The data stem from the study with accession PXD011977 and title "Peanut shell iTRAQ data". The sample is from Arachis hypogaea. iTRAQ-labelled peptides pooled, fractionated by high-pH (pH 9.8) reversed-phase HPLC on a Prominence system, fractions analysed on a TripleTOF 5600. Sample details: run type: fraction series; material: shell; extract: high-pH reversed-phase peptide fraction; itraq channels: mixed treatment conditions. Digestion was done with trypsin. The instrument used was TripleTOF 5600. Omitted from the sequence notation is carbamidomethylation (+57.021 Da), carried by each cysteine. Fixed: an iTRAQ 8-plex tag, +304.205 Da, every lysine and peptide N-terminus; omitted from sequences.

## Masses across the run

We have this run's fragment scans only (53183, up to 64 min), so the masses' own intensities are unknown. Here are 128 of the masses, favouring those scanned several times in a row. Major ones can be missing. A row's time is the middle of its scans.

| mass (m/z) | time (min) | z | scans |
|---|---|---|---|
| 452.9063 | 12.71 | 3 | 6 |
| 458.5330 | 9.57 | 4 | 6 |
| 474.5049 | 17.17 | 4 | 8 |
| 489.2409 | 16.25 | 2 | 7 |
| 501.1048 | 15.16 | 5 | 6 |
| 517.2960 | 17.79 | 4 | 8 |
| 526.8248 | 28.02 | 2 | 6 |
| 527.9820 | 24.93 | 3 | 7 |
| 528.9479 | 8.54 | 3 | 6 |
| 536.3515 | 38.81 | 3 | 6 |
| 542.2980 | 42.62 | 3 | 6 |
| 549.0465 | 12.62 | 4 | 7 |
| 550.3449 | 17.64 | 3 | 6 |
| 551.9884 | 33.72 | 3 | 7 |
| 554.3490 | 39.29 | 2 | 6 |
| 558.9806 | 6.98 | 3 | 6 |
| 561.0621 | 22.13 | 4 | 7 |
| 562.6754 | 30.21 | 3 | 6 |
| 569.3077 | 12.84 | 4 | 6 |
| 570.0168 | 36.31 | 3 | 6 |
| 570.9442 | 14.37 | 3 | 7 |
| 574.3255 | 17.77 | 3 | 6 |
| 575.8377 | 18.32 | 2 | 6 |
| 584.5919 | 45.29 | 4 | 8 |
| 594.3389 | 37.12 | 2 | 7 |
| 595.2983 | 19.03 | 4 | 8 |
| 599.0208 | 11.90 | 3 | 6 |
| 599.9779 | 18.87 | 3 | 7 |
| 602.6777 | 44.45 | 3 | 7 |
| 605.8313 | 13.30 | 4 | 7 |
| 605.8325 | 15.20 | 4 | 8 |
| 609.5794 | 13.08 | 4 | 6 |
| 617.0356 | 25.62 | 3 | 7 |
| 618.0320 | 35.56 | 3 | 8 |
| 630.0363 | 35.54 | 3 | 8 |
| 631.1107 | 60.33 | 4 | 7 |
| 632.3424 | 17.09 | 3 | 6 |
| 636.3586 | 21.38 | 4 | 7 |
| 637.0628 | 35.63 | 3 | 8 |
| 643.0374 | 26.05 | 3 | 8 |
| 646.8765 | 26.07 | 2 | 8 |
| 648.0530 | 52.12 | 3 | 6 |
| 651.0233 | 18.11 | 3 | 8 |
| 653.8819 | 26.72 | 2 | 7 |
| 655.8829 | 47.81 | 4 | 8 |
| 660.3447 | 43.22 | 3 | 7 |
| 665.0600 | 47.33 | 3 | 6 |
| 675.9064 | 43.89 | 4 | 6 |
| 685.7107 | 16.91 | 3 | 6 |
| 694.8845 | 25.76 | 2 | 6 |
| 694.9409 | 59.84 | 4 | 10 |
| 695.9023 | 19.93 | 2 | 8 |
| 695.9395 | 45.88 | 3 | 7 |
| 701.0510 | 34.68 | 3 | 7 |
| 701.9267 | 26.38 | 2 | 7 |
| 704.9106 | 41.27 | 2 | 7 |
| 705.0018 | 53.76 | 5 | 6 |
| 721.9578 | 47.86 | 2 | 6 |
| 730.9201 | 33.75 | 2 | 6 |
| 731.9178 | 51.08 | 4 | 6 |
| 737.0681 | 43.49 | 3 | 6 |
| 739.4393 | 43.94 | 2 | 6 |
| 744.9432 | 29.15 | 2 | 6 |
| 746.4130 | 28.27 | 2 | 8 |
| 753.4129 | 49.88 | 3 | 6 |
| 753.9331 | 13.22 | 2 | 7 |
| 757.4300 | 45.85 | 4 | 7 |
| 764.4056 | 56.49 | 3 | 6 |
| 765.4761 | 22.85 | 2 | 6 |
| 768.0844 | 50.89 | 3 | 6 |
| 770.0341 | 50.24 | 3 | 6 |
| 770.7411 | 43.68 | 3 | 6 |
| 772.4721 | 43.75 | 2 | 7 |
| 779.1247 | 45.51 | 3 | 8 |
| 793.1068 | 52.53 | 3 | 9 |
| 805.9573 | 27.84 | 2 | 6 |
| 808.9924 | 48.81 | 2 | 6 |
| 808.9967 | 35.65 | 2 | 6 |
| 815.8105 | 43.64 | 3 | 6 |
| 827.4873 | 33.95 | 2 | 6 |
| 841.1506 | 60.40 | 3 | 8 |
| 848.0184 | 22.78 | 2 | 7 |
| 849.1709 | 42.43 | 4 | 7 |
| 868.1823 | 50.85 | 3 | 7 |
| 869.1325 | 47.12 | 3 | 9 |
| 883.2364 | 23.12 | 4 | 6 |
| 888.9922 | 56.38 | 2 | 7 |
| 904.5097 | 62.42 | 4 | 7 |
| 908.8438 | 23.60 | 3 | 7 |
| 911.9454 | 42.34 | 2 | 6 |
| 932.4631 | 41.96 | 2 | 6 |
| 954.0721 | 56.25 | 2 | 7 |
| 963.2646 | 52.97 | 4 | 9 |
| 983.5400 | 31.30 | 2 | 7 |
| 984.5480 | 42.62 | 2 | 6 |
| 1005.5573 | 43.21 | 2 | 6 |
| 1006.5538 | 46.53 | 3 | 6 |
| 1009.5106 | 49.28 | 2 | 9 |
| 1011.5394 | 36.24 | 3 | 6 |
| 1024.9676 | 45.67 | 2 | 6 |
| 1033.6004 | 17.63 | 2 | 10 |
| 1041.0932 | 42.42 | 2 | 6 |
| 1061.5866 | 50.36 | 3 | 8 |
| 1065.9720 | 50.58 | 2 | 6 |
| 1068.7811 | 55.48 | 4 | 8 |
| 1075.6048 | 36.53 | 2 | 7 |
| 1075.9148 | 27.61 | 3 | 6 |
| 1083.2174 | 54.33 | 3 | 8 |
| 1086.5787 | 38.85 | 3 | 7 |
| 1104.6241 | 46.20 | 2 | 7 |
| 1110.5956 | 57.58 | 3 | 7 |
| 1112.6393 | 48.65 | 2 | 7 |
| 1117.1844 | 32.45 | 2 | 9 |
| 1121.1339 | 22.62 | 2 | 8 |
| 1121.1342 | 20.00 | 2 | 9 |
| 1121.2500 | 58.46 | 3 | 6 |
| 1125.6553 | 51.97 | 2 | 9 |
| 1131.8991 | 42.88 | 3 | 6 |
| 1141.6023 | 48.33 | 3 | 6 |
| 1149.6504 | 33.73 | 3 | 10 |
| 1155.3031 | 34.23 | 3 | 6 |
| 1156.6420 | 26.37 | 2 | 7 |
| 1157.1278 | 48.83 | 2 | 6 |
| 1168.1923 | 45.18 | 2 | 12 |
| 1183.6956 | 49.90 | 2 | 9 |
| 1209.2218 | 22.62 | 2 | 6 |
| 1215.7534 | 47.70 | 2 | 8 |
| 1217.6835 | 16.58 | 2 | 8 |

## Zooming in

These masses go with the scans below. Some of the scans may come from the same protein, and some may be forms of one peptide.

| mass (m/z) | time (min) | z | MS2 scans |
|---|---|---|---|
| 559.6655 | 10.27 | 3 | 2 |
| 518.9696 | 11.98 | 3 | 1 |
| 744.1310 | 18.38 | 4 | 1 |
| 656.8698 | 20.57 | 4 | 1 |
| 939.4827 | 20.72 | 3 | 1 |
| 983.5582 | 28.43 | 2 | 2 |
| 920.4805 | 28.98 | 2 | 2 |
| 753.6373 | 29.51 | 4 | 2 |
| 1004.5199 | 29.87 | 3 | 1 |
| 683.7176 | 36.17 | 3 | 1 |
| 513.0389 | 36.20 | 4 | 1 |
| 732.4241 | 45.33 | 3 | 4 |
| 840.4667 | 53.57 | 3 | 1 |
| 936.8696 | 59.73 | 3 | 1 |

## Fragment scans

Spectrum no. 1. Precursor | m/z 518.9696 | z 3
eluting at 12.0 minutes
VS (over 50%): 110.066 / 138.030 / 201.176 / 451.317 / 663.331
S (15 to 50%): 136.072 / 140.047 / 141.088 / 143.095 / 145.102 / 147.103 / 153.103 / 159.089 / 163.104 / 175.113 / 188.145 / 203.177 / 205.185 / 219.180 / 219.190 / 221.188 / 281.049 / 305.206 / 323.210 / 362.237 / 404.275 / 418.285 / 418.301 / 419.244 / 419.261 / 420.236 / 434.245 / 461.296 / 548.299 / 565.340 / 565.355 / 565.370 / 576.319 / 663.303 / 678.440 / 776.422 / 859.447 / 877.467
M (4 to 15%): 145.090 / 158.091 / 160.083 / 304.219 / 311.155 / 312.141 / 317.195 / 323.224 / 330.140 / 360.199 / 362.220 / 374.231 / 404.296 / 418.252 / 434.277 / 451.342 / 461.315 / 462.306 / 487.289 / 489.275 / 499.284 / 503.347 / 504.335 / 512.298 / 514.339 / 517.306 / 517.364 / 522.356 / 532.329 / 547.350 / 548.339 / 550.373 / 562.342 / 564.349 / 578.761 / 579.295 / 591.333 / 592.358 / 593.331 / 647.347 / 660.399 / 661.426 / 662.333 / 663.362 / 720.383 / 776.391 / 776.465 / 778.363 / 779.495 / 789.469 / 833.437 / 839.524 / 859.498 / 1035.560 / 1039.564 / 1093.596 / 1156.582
Putative peptide: GGEDLTLNK - high
Source protein: Pentacotripeptide-repeat region of PRORP domain-containing protein (Ahy_B09g100236, A0A444XX80)
Matched peaks:
663.331	b_4
451.317	y_1
565.355	y_2
859.447	b_6-H2O
548.299	b_3
776.422	b_5
419.261	b_2
678.440	y_3
877.467	b_6
362.237	b_1
548.339	y_2-NH3
547.350	y_2-H2O
779.495	y_4
661.426	y_3-NH3

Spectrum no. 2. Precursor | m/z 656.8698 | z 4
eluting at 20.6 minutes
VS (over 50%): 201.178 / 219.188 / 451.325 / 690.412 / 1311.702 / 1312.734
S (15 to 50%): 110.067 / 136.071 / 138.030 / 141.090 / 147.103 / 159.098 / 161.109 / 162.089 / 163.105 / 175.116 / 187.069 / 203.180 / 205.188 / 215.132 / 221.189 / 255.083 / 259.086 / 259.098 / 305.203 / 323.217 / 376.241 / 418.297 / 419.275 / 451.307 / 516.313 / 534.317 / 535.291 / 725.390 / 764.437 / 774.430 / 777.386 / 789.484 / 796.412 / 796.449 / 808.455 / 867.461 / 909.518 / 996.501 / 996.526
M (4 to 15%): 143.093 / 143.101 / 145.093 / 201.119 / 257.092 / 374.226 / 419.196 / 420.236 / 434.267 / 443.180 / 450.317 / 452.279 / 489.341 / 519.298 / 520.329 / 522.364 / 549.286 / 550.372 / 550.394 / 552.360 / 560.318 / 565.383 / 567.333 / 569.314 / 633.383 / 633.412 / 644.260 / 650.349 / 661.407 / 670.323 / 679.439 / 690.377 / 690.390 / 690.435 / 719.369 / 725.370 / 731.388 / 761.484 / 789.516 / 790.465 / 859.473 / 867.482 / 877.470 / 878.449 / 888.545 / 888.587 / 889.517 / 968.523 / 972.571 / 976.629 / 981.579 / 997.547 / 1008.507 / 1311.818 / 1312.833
Putative peptide: AGTVGVVSPTDENIATEEVK - fairly high
Source protein: a variant or close relative of Pentacotripeptide-repeat region of PRORP domain-containing protein (Ahy_B09g100236, A0A444XX80)
Matched peaks:
690.412	b_5
451.325	y_1
789.484	b_6
534.317	b_3
996.526	y_16++
909.518	y_5
516.313	b_3-H2O
679.439	y_3
888.545	b_7
790.465	y_4-H2O
633.383	b_4
550.394	y_2
761.484	a_6
661.407	y_3-H2O

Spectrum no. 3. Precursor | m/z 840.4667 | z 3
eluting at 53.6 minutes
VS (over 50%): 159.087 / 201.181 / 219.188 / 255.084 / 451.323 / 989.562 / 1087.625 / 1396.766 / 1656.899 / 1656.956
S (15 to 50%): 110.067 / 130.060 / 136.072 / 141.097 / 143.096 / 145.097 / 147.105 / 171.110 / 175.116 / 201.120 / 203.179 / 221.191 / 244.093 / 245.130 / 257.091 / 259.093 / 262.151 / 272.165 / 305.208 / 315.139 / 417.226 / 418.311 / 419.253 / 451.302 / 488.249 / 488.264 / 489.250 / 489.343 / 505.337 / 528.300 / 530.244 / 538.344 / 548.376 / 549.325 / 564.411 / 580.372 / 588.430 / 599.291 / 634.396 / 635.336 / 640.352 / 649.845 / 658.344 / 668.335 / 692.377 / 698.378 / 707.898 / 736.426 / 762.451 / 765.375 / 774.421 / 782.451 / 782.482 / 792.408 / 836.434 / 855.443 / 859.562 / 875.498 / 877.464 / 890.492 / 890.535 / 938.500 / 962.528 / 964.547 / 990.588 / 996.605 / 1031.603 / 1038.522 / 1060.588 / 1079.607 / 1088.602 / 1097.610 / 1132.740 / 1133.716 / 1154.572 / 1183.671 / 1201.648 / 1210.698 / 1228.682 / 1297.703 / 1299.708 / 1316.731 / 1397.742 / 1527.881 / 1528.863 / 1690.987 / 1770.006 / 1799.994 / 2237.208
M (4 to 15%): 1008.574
Putative peptide: TVEQQVLESNPLLEAFGNAR - fairly high
Source protein: Myosin-15 (Ahy_A06g030668, A0A445CX48)
Matched peaks:
989.562	b_6
890.492	b_5
762.451	b_4
877.464	y_8
175.116	y_1
417.226	y_4
635.336	y_6
505.337	b_2
1201.648	y_11
Likely interfering peptide: AIVVGDHTMSVLEIWGAEYQEQDAILVKPESR (5+, m/z 839.26): y_4 488.249, b_2 489.343, b_9 1228.682, b_14 1770.006, y_17 2237.208

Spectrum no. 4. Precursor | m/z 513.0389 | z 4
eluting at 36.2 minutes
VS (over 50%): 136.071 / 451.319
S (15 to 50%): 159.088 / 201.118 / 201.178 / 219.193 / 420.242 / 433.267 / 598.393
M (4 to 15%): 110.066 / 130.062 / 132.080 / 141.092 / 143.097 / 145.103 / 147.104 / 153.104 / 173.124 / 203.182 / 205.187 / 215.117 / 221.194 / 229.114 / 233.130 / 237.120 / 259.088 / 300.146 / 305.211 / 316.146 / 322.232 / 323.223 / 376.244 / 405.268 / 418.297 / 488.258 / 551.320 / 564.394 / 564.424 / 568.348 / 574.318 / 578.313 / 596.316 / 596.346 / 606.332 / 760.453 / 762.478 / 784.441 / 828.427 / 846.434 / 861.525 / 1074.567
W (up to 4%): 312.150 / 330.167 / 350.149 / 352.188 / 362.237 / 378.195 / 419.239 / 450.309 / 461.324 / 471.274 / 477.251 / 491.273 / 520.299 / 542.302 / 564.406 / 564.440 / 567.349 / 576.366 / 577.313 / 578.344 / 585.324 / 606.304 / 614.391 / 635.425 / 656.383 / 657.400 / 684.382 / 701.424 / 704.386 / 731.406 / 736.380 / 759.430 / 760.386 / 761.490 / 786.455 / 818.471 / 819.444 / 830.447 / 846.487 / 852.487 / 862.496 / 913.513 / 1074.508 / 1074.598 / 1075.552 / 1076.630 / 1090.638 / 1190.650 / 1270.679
Putative peptide: QYYSLDITYFK - high
Source protein: MPN domain-containing protein (Ahy_A08g040750, A0A445C072)
Matched peaks:
451.319	y_1
433.267	b_1
598.393	y_2
305.211	intact tag
596.346	b_2
846.434	b_4
568.348	a_2
578.313	b_2-H2O
828.427	b_4-H2O
330.167	internal-DIT
862.496	y_4
1270.679	b_8-H2O
731.406	a_3

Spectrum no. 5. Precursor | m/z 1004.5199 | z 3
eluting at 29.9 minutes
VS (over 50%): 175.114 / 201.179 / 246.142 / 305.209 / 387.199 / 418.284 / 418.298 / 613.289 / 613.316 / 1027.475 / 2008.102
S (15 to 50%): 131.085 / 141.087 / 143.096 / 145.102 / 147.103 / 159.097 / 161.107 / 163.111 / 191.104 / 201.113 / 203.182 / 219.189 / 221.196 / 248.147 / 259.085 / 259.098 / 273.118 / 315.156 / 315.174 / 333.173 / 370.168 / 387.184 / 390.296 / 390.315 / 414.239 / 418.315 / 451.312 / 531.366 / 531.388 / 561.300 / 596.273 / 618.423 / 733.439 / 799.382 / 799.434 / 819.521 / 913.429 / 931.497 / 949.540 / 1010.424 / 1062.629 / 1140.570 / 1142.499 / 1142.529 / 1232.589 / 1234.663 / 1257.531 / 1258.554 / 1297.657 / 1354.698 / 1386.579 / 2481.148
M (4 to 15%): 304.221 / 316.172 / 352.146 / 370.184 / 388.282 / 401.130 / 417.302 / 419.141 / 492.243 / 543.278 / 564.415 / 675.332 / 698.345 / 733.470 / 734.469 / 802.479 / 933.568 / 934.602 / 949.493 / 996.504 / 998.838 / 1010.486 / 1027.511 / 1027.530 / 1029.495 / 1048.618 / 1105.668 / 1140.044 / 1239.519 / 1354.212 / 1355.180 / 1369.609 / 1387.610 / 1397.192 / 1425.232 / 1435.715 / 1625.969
Putative peptide: IISDSEIMKEDDNNWPEPDR - high
Source protein: Protein mago nashi isogeny (Ahy_A09g045988, A0A444XED0)
Matched peaks:
418.298	b_1
387.199	y_3
1027.475	y_8
531.388	b_2
1142.499	y_9
2481.148	y_18
799.382	y_6
618.423	b_3
733.439	b_4
1062.629	b_7
913.429	y_7
159.097	immonium W
949.540	b_6
273.118	y_2-NH3
596.273	y_5-NH3
1386.579	y_11
1257.531	y_10
802.479	b_5-H2O
370.184	y_3-NH3
1239.519	y_10-H2O
998.838	p-NH3+++
1140.044	y_16++
1625.969	b_9

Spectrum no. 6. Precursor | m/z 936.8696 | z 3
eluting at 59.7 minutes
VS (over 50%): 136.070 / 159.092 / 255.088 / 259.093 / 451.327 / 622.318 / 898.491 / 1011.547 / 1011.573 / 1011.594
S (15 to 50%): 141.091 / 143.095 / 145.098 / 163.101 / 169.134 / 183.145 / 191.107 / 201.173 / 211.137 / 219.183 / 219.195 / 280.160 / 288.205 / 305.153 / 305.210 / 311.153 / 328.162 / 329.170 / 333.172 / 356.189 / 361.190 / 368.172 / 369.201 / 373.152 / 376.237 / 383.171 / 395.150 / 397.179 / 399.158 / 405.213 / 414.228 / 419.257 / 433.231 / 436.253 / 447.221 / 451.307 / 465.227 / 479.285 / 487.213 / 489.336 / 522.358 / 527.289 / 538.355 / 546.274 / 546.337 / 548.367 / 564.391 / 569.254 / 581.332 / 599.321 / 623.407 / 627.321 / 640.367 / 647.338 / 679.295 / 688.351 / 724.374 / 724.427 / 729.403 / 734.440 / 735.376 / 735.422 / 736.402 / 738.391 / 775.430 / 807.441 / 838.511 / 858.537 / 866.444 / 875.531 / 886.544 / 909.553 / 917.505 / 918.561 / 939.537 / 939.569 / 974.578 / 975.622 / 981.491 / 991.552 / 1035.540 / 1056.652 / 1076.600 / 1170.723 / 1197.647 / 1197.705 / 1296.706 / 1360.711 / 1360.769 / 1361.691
Putative peptide: MADLYIWYPLSIVTGGTTAK - fairly high
Source protein: Protein HHL1 (Ahy_A10g050525, A0A445B9J3)
Matched peaks:
451.327	y_1
1011.547	b_6
622.318	b_3
159.092	immonium W
522.358	y_2
838.511	y_6
436.253	b_1
1197.647	b_7
939.537	y_7
1360.711	b_8
623.407	y_3

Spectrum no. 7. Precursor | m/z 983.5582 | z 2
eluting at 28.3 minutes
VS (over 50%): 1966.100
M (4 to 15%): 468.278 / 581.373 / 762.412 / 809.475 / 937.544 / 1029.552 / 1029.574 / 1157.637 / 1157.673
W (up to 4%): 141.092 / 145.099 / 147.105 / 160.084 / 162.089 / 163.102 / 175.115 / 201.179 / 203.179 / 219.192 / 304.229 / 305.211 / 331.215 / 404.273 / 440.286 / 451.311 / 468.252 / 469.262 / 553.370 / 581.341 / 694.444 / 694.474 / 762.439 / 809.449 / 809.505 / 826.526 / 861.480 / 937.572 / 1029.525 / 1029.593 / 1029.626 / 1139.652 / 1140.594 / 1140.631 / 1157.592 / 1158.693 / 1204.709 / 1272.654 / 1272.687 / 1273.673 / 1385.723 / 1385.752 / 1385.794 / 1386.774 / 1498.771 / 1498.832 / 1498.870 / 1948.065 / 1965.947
Putative peptide: YILDQPAVGGSMVGVR - fairly high
Source protein: NADP-dependent oxidoreductase domain-containing protein (Ahy_A02g006687, A0A445EAM9)
Matched peaks:
468.278	b_1
809.475	b_4
937.544	b_5
1029.552	y_11
1498.832	y_15
1385.723	y_14
1140.594	y_12-NH3
694.444	b_3
1272.654	y_13
440.286	a_1
1204.709	b_8
305.211	intact tag
1157.592	y_12
331.215	y_3
553.370	a_2

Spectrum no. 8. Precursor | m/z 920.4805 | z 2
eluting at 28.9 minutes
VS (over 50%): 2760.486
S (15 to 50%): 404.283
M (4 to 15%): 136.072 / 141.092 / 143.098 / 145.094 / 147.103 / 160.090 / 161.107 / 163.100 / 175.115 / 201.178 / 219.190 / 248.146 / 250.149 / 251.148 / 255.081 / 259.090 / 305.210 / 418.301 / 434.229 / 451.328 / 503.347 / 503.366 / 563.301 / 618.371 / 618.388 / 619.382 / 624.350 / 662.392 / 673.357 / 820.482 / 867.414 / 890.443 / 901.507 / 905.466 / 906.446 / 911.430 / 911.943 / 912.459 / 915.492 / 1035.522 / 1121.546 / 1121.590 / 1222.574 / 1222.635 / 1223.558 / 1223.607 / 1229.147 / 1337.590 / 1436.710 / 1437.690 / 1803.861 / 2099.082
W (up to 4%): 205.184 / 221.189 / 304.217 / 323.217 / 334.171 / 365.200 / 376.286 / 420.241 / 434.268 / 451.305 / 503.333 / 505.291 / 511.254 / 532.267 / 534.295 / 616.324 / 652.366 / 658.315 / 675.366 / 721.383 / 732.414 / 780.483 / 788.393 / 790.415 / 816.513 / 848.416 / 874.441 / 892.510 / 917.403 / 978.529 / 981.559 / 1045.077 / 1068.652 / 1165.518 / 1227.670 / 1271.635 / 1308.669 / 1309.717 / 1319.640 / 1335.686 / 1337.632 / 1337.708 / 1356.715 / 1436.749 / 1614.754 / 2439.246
Putative peptide: VVN[Deamidated]GMWQTSGGWGR - low
Source protein: NADP-dependent oxidoreductase domain-containing protein (Ahy_A02g006687, A0A445EAM9), if the peptide is right
Matched peaks:
404.283	b_1
1337.590	y_12
1222.574	y_11
618.371	b_3
503.347	b_2
911.943	p-NH3++
376.286	a_1
1165.518	y_10
532.267	y_5
848.416	y_8
1308.669	b_9

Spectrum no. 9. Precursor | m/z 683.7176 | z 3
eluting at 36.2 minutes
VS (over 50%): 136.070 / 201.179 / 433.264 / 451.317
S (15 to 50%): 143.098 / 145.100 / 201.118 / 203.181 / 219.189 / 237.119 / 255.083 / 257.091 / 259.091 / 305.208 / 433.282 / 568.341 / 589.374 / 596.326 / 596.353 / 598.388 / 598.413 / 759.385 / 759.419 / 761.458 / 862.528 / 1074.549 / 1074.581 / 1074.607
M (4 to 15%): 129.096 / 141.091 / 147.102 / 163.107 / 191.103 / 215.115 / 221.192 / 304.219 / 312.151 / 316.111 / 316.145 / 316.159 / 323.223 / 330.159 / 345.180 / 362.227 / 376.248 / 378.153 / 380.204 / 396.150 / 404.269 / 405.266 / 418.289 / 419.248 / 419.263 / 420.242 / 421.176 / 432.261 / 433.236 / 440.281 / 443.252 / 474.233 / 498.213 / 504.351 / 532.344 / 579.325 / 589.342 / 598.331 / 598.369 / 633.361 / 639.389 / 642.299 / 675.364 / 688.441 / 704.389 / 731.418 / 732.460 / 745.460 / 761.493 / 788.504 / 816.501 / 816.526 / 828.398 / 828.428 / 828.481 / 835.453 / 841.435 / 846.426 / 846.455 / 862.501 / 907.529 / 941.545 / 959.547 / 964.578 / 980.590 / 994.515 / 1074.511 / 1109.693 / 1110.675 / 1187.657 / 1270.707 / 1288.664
Same neutral mass as scan 4, in a different charge state and at about the same time. The peaks in common include scan 4's b_1, b_4, y_1, y_2 and y_4.
Putative peptide: QYYSLDITYFK - high
Source protein: MPN domain-containing protein (Ahy_A08g040750, A0A445C072)
Matched peaks:
451.317	y_1
433.264	b_1
1074.549	b_6
598.388	y_2
596.326	b_2
761.458	y_3
759.385	b_3
568.341	a_2
828.428	b_4-H2O
846.426	b_4
862.501	y_4
1288.664	b_8

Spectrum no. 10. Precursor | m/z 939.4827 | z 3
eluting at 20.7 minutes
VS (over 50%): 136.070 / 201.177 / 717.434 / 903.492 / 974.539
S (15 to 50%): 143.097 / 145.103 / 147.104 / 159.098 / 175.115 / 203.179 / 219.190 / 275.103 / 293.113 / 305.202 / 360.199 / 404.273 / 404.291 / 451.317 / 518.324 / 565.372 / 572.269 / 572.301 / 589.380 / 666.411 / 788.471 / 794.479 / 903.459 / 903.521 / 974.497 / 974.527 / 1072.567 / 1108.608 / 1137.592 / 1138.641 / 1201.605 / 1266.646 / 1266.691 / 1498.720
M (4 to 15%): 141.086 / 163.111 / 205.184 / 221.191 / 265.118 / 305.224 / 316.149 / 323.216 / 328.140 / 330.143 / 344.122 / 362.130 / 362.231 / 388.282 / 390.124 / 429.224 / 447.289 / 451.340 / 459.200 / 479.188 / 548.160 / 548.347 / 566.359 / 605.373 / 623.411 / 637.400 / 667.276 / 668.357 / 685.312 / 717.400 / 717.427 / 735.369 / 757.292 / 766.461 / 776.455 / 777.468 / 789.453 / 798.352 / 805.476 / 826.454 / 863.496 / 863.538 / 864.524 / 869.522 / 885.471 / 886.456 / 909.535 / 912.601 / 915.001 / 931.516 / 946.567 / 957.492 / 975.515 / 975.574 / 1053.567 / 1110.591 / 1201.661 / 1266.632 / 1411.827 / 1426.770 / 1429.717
Putative peptide: VNAQADAYEYSVEYDQTNK - high
Source protein: MPN domain-containing protein (Ahy_A08g040750, A0A445C072)
Matched peaks:
903.492	b_6
451.317	y_1
1137.592	b_8
518.324	b_2
1072.567	y_6
666.411	y_3
1201.605	y_7
794.479	y_4
404.291	b_1
565.372	y_2
974.527	b_7
1498.720	b_11-H2O
788.471	b_5
717.427	b_4
885.471	b_6-H2O
1429.717	b_10
548.347	y_2-NH3
886.456	b_6-NH3
1266.632	b_9
776.455	y_4-H2O
957.492	b_7-NH3

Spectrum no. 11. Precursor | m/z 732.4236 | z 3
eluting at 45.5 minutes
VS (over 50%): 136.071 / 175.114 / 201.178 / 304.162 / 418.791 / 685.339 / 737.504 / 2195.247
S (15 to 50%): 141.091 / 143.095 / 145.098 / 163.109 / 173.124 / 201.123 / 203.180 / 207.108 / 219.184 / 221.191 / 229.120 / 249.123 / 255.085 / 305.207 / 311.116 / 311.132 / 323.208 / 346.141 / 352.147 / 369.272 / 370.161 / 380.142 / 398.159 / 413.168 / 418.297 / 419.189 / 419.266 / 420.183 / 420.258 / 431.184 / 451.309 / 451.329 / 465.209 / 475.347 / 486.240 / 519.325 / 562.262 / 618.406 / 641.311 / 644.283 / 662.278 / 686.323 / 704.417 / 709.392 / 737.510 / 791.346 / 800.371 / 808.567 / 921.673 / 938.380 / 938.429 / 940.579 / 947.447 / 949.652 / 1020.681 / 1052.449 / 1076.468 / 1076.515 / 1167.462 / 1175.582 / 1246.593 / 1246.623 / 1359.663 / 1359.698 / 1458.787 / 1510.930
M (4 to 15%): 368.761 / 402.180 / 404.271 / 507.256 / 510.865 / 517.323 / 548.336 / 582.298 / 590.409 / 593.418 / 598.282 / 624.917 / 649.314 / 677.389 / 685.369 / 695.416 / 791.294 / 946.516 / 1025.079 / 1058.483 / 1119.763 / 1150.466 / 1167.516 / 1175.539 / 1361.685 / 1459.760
Putative peptide: KVLYVHWEIDER - fairly high
Source protein: Uncharacterized protein (Ahy_B01g052671, A0A445AQ05)
Matched peaks:
2195.247	p
304.162	y_2
418.791	b_2++
1246.593	y_9
949.652	b_3
921.673	a_3
419.189	y_3
1359.663	y_10
644.283	y_5-NH3
737.510	b_1

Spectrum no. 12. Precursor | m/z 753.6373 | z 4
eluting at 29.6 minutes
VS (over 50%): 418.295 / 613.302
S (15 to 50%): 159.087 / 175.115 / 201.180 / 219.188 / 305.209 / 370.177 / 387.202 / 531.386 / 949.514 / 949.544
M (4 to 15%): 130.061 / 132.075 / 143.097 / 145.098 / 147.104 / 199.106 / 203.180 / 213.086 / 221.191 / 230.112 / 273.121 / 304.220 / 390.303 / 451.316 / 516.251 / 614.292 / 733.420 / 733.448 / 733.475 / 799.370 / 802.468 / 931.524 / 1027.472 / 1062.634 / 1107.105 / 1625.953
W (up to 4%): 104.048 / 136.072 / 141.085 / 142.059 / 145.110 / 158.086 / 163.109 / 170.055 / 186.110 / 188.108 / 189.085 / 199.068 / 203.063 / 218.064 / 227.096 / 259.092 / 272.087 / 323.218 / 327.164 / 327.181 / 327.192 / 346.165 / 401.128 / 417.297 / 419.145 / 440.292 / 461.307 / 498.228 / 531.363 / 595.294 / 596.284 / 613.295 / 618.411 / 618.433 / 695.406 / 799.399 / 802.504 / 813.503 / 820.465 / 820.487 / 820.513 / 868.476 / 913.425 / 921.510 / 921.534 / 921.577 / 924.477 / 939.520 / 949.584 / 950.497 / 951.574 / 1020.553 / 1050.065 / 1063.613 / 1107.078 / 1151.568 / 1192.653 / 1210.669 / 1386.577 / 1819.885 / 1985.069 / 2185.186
The same neutral mass as scan 5, at another charge and at about the same time. The peaks in common include scan 5's b_3, b_4, b_9, y_3, y_6, y_7, y_8 and y_11.
Putative peptide: IISDSEIMKEDDNNWPEPDR - high
Source protein: Protein mago nashi isogeny (Ahy_A09g045988, A0A444XED0)
Matched peaks:
418.295	b_1
387.202	y_3
531.386	b_2
949.514	b_6
370.177	y_3-NH3
733.448	b_4
390.303	a_1
516.251	y_4
273.121	y_2-NH3
931.524	b_6-H2O
1027.472	y_8
802.468	b_5-H2O
799.370	y_6
1625.953	b_9
820.465	b_5
613.295	y_5
618.411	b_3
913.425	y_7
1107.078	b_14++
1985.069	b_12
921.534	a_6
1386.577	y_11
595.294	y_5-H2O
498.228	y_4-H2O
1050.065	b_13++
419.145	internal-SDSE
596.284	y_5-NH3

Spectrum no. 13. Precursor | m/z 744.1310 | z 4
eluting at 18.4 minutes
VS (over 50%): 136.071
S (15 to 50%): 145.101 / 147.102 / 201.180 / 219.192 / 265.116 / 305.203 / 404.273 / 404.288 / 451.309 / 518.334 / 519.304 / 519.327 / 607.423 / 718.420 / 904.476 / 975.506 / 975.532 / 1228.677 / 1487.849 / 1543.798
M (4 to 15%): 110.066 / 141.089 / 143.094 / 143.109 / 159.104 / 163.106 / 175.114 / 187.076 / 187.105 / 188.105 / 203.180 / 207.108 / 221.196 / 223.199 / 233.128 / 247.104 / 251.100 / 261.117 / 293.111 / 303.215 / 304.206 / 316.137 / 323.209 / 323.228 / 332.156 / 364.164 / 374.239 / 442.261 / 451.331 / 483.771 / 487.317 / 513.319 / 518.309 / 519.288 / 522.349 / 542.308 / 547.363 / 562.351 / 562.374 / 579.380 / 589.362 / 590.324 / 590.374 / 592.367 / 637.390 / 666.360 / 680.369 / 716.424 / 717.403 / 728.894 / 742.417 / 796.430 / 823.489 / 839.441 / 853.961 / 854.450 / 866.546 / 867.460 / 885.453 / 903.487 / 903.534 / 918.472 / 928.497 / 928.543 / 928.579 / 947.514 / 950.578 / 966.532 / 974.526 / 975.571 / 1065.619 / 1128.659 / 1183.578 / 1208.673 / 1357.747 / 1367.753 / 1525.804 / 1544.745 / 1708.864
Putative peptide: VNAQ[Deamidated]ADAYEYSVEYDQTNKR - medium; alternatively VNAQADAYEYSVEYDQTNKR isolated at M+1 - very low; alternatively VN[Deamidated]AQADAYEYSVEYDQTNKR - very low
Source protein: MPN domain-containing protein (Ahy_A08g040750, A0A445C072)
Matched peaks (first sequence):
404.288	b_1
975.506	b_7
718.420	b_4
904.476	b_6
1543.798	y_10
518.334	b_2
607.423	y_2
1228.677	y_7
589.362	b_3
1065.619	y_6
950.578	y_5
728.894	y_9++
947.514	a_7
1525.804	y_10-H2O
918.472	y_12++

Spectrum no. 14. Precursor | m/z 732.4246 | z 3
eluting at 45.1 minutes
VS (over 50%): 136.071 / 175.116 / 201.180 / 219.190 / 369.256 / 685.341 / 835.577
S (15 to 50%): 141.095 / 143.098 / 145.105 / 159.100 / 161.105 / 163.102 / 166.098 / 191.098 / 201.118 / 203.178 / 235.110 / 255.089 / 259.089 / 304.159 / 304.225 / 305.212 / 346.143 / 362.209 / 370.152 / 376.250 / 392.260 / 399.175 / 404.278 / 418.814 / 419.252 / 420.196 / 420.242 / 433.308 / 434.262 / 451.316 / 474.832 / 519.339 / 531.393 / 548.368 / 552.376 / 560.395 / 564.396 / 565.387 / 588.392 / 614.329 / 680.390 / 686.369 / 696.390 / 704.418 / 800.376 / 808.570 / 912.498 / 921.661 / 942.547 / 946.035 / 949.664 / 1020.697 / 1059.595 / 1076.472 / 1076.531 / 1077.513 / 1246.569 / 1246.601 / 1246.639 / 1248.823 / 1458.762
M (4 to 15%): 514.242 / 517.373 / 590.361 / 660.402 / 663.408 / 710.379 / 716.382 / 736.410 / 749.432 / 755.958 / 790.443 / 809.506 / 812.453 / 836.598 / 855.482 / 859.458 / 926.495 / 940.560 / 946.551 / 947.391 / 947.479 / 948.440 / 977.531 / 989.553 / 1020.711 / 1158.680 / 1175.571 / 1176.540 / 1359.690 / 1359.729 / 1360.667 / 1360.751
Putative peptide: KVLYVHWEIDER - low
Source protein: Uncharacterized protein (Ahy_B01g052671, A0A445AQ05), if the peptide is right
Matched peaks:
175.116	y_1
369.256	b_1++
305.212	intact tag
1246.569	y_9
949.664	b_3
1458.762	y_11
304.159	y_2
921.661	a_3
1359.690	y_10
946.551	b_10++
836.598	b_2

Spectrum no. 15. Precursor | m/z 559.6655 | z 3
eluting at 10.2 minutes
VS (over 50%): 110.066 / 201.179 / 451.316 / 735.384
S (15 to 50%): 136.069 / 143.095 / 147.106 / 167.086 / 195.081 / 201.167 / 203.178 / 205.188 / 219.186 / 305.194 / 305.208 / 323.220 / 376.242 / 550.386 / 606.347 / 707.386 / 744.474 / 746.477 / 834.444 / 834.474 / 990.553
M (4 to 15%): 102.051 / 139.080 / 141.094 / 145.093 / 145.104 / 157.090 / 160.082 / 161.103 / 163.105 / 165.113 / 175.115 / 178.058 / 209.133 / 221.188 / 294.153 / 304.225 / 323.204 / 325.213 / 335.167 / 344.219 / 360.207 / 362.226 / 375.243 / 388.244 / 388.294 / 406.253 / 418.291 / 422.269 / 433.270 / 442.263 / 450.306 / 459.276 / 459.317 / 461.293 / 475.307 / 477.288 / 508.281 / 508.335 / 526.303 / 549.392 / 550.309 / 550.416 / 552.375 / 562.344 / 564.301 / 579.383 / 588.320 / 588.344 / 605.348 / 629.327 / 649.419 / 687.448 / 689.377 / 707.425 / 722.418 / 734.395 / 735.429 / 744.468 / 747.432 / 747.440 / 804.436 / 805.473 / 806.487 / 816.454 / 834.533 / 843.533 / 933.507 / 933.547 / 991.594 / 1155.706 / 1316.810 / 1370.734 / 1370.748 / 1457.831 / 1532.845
Putative peptide: ATEEVVGHVK - high
Source protein: Acetylornithine deacetylase (Ahy_B05g079769, A0A444ZAW8)
Matched peaks:
735.384	b_4
451.316	y_1
550.386	y_2
606.347	b_3
376.242	b_1
990.553	b_7
834.444	b_5
707.386	a_4
477.288	b_2
294.153	internal-VGH
744.468	y_4
564.301	b_8++
687.448	y_3
843.533	y_5
422.269	y_5++
588.320	b_3-H2O
933.507	b_6
816.454	b_5-H2O

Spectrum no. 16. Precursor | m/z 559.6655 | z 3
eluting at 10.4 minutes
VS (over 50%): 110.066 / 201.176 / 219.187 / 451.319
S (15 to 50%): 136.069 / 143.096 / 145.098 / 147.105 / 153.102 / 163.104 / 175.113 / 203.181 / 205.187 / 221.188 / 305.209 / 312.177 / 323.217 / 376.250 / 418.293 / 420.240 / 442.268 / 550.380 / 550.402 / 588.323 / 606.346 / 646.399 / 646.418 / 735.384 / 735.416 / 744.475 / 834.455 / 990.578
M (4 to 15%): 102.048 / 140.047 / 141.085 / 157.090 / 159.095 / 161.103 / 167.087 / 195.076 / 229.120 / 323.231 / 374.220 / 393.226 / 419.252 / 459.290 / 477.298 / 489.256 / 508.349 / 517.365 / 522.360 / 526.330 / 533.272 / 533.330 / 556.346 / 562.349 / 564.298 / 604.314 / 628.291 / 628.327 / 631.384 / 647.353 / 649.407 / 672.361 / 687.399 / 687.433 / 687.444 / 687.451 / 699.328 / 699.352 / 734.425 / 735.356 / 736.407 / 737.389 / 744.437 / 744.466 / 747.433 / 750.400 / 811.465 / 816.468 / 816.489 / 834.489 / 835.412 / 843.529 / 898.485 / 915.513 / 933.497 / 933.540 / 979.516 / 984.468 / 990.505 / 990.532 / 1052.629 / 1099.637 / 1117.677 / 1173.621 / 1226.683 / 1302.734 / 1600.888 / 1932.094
The same precursor as scan 15 and at about the same time. Shared peaks include scan 15's b_5, b_7, b_8++, y_1, y_2, y_3, y_4 and y_5.
Putative peptide: ATEEVVGHVK - high
Source protein: Acetylornithine deacetylase (Ahy_B05g079769, A0A444ZAW8)
Matched peaks:
451.319	y_1
735.384	b_4
834.455	b_5
606.346	b_3
588.323	b_3-H2O
550.380	y_2
376.250	b_1
687.444	y_3
477.298	b_2
564.298	b_8++
744.466	y_4
915.513	b_6-H2O
990.532	b_7
1226.683	b_9
459.290	b_2-H2O
393.226	internal-VVGH
843.529	y_5

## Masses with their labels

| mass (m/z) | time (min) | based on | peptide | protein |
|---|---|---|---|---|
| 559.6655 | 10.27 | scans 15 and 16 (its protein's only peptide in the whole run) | ATEEVVGHVK | Acetylornithine deacetylase (A0A444ZAW8) (rests on one peptide) |
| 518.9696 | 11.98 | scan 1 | GGEDLTLNK | Pentacotripeptide-repeat region of PRORP domain-containing protein (A0A444XX80) |
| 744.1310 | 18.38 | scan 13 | VNAQ[Deamidated]ADAYEYSVEYDQTNKR (modification uncertain) | MPN domain-containing protein (A0A445C072) |
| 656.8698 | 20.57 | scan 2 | AGTVGVVSPTDENIATEEVK | a variant or close relative of Pentacotripeptide-repeat region of PRORP domain-containing protein (A0A444XX80) |
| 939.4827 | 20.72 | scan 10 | VNAQADAYEYSVEYDQTNK | MPN domain-containing protein (A0A445C072) |
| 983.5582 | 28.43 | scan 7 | YILDQPAVGGSMVGVR | NADP-dependent oxidoreductase domain-containing protein (A0A445EAM9) |
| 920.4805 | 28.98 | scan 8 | VVN[Deamidated]GMWQTSGGWGR (only a guess) | NADP-dependent oxidoreductase domain-containing protein (A0A445EAM9), if the peptide is right |
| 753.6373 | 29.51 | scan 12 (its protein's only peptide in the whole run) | IISDSEIMKEDDNNWPEPDR | Protein mago nashi isogeny (A0A444XED0) (rests on one peptide) |
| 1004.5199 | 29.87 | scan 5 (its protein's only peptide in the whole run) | IISDSEIMKEDDNNWPEPDR | Protein mago nashi isogeny (A0A444XED0) (rests on one peptide) |
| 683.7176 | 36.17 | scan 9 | QYYSLDITYFK | MPN domain-containing protein (A0A445C072) |
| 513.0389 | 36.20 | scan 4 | QYYSLDITYFK | MPN domain-containing protein (A0A445C072) |
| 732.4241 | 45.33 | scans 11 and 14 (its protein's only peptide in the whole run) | KVLYVHWEIDER | Uncharacterized protein (A0A445AQ05) (rests on one peptide) |
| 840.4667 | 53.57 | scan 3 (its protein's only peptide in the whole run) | TVEQQVLESNPLLEAFGNAR | Myosin-15 (A0A445CX48) (rests on one peptide) |
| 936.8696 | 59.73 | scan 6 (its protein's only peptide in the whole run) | MADLYIWYPLSIVTGGTTAK | Protein HHL1 (A0A445B9J3) (rests on one peptide) |

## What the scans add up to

- Scans 1 and 2: 2 peptides of Pentacotripeptide-repeat region of PRORP domain-containing protein (Ahy_B09g100236, A0A444XX80) or of its close relatives.
- Scans 4, 9, 10 and 13: 3 peptides of MPN domain-containing protein (Ahy_A08g040750, A0A445C072). These scans cover residues 120-139 and 233-243 of its 373 residues.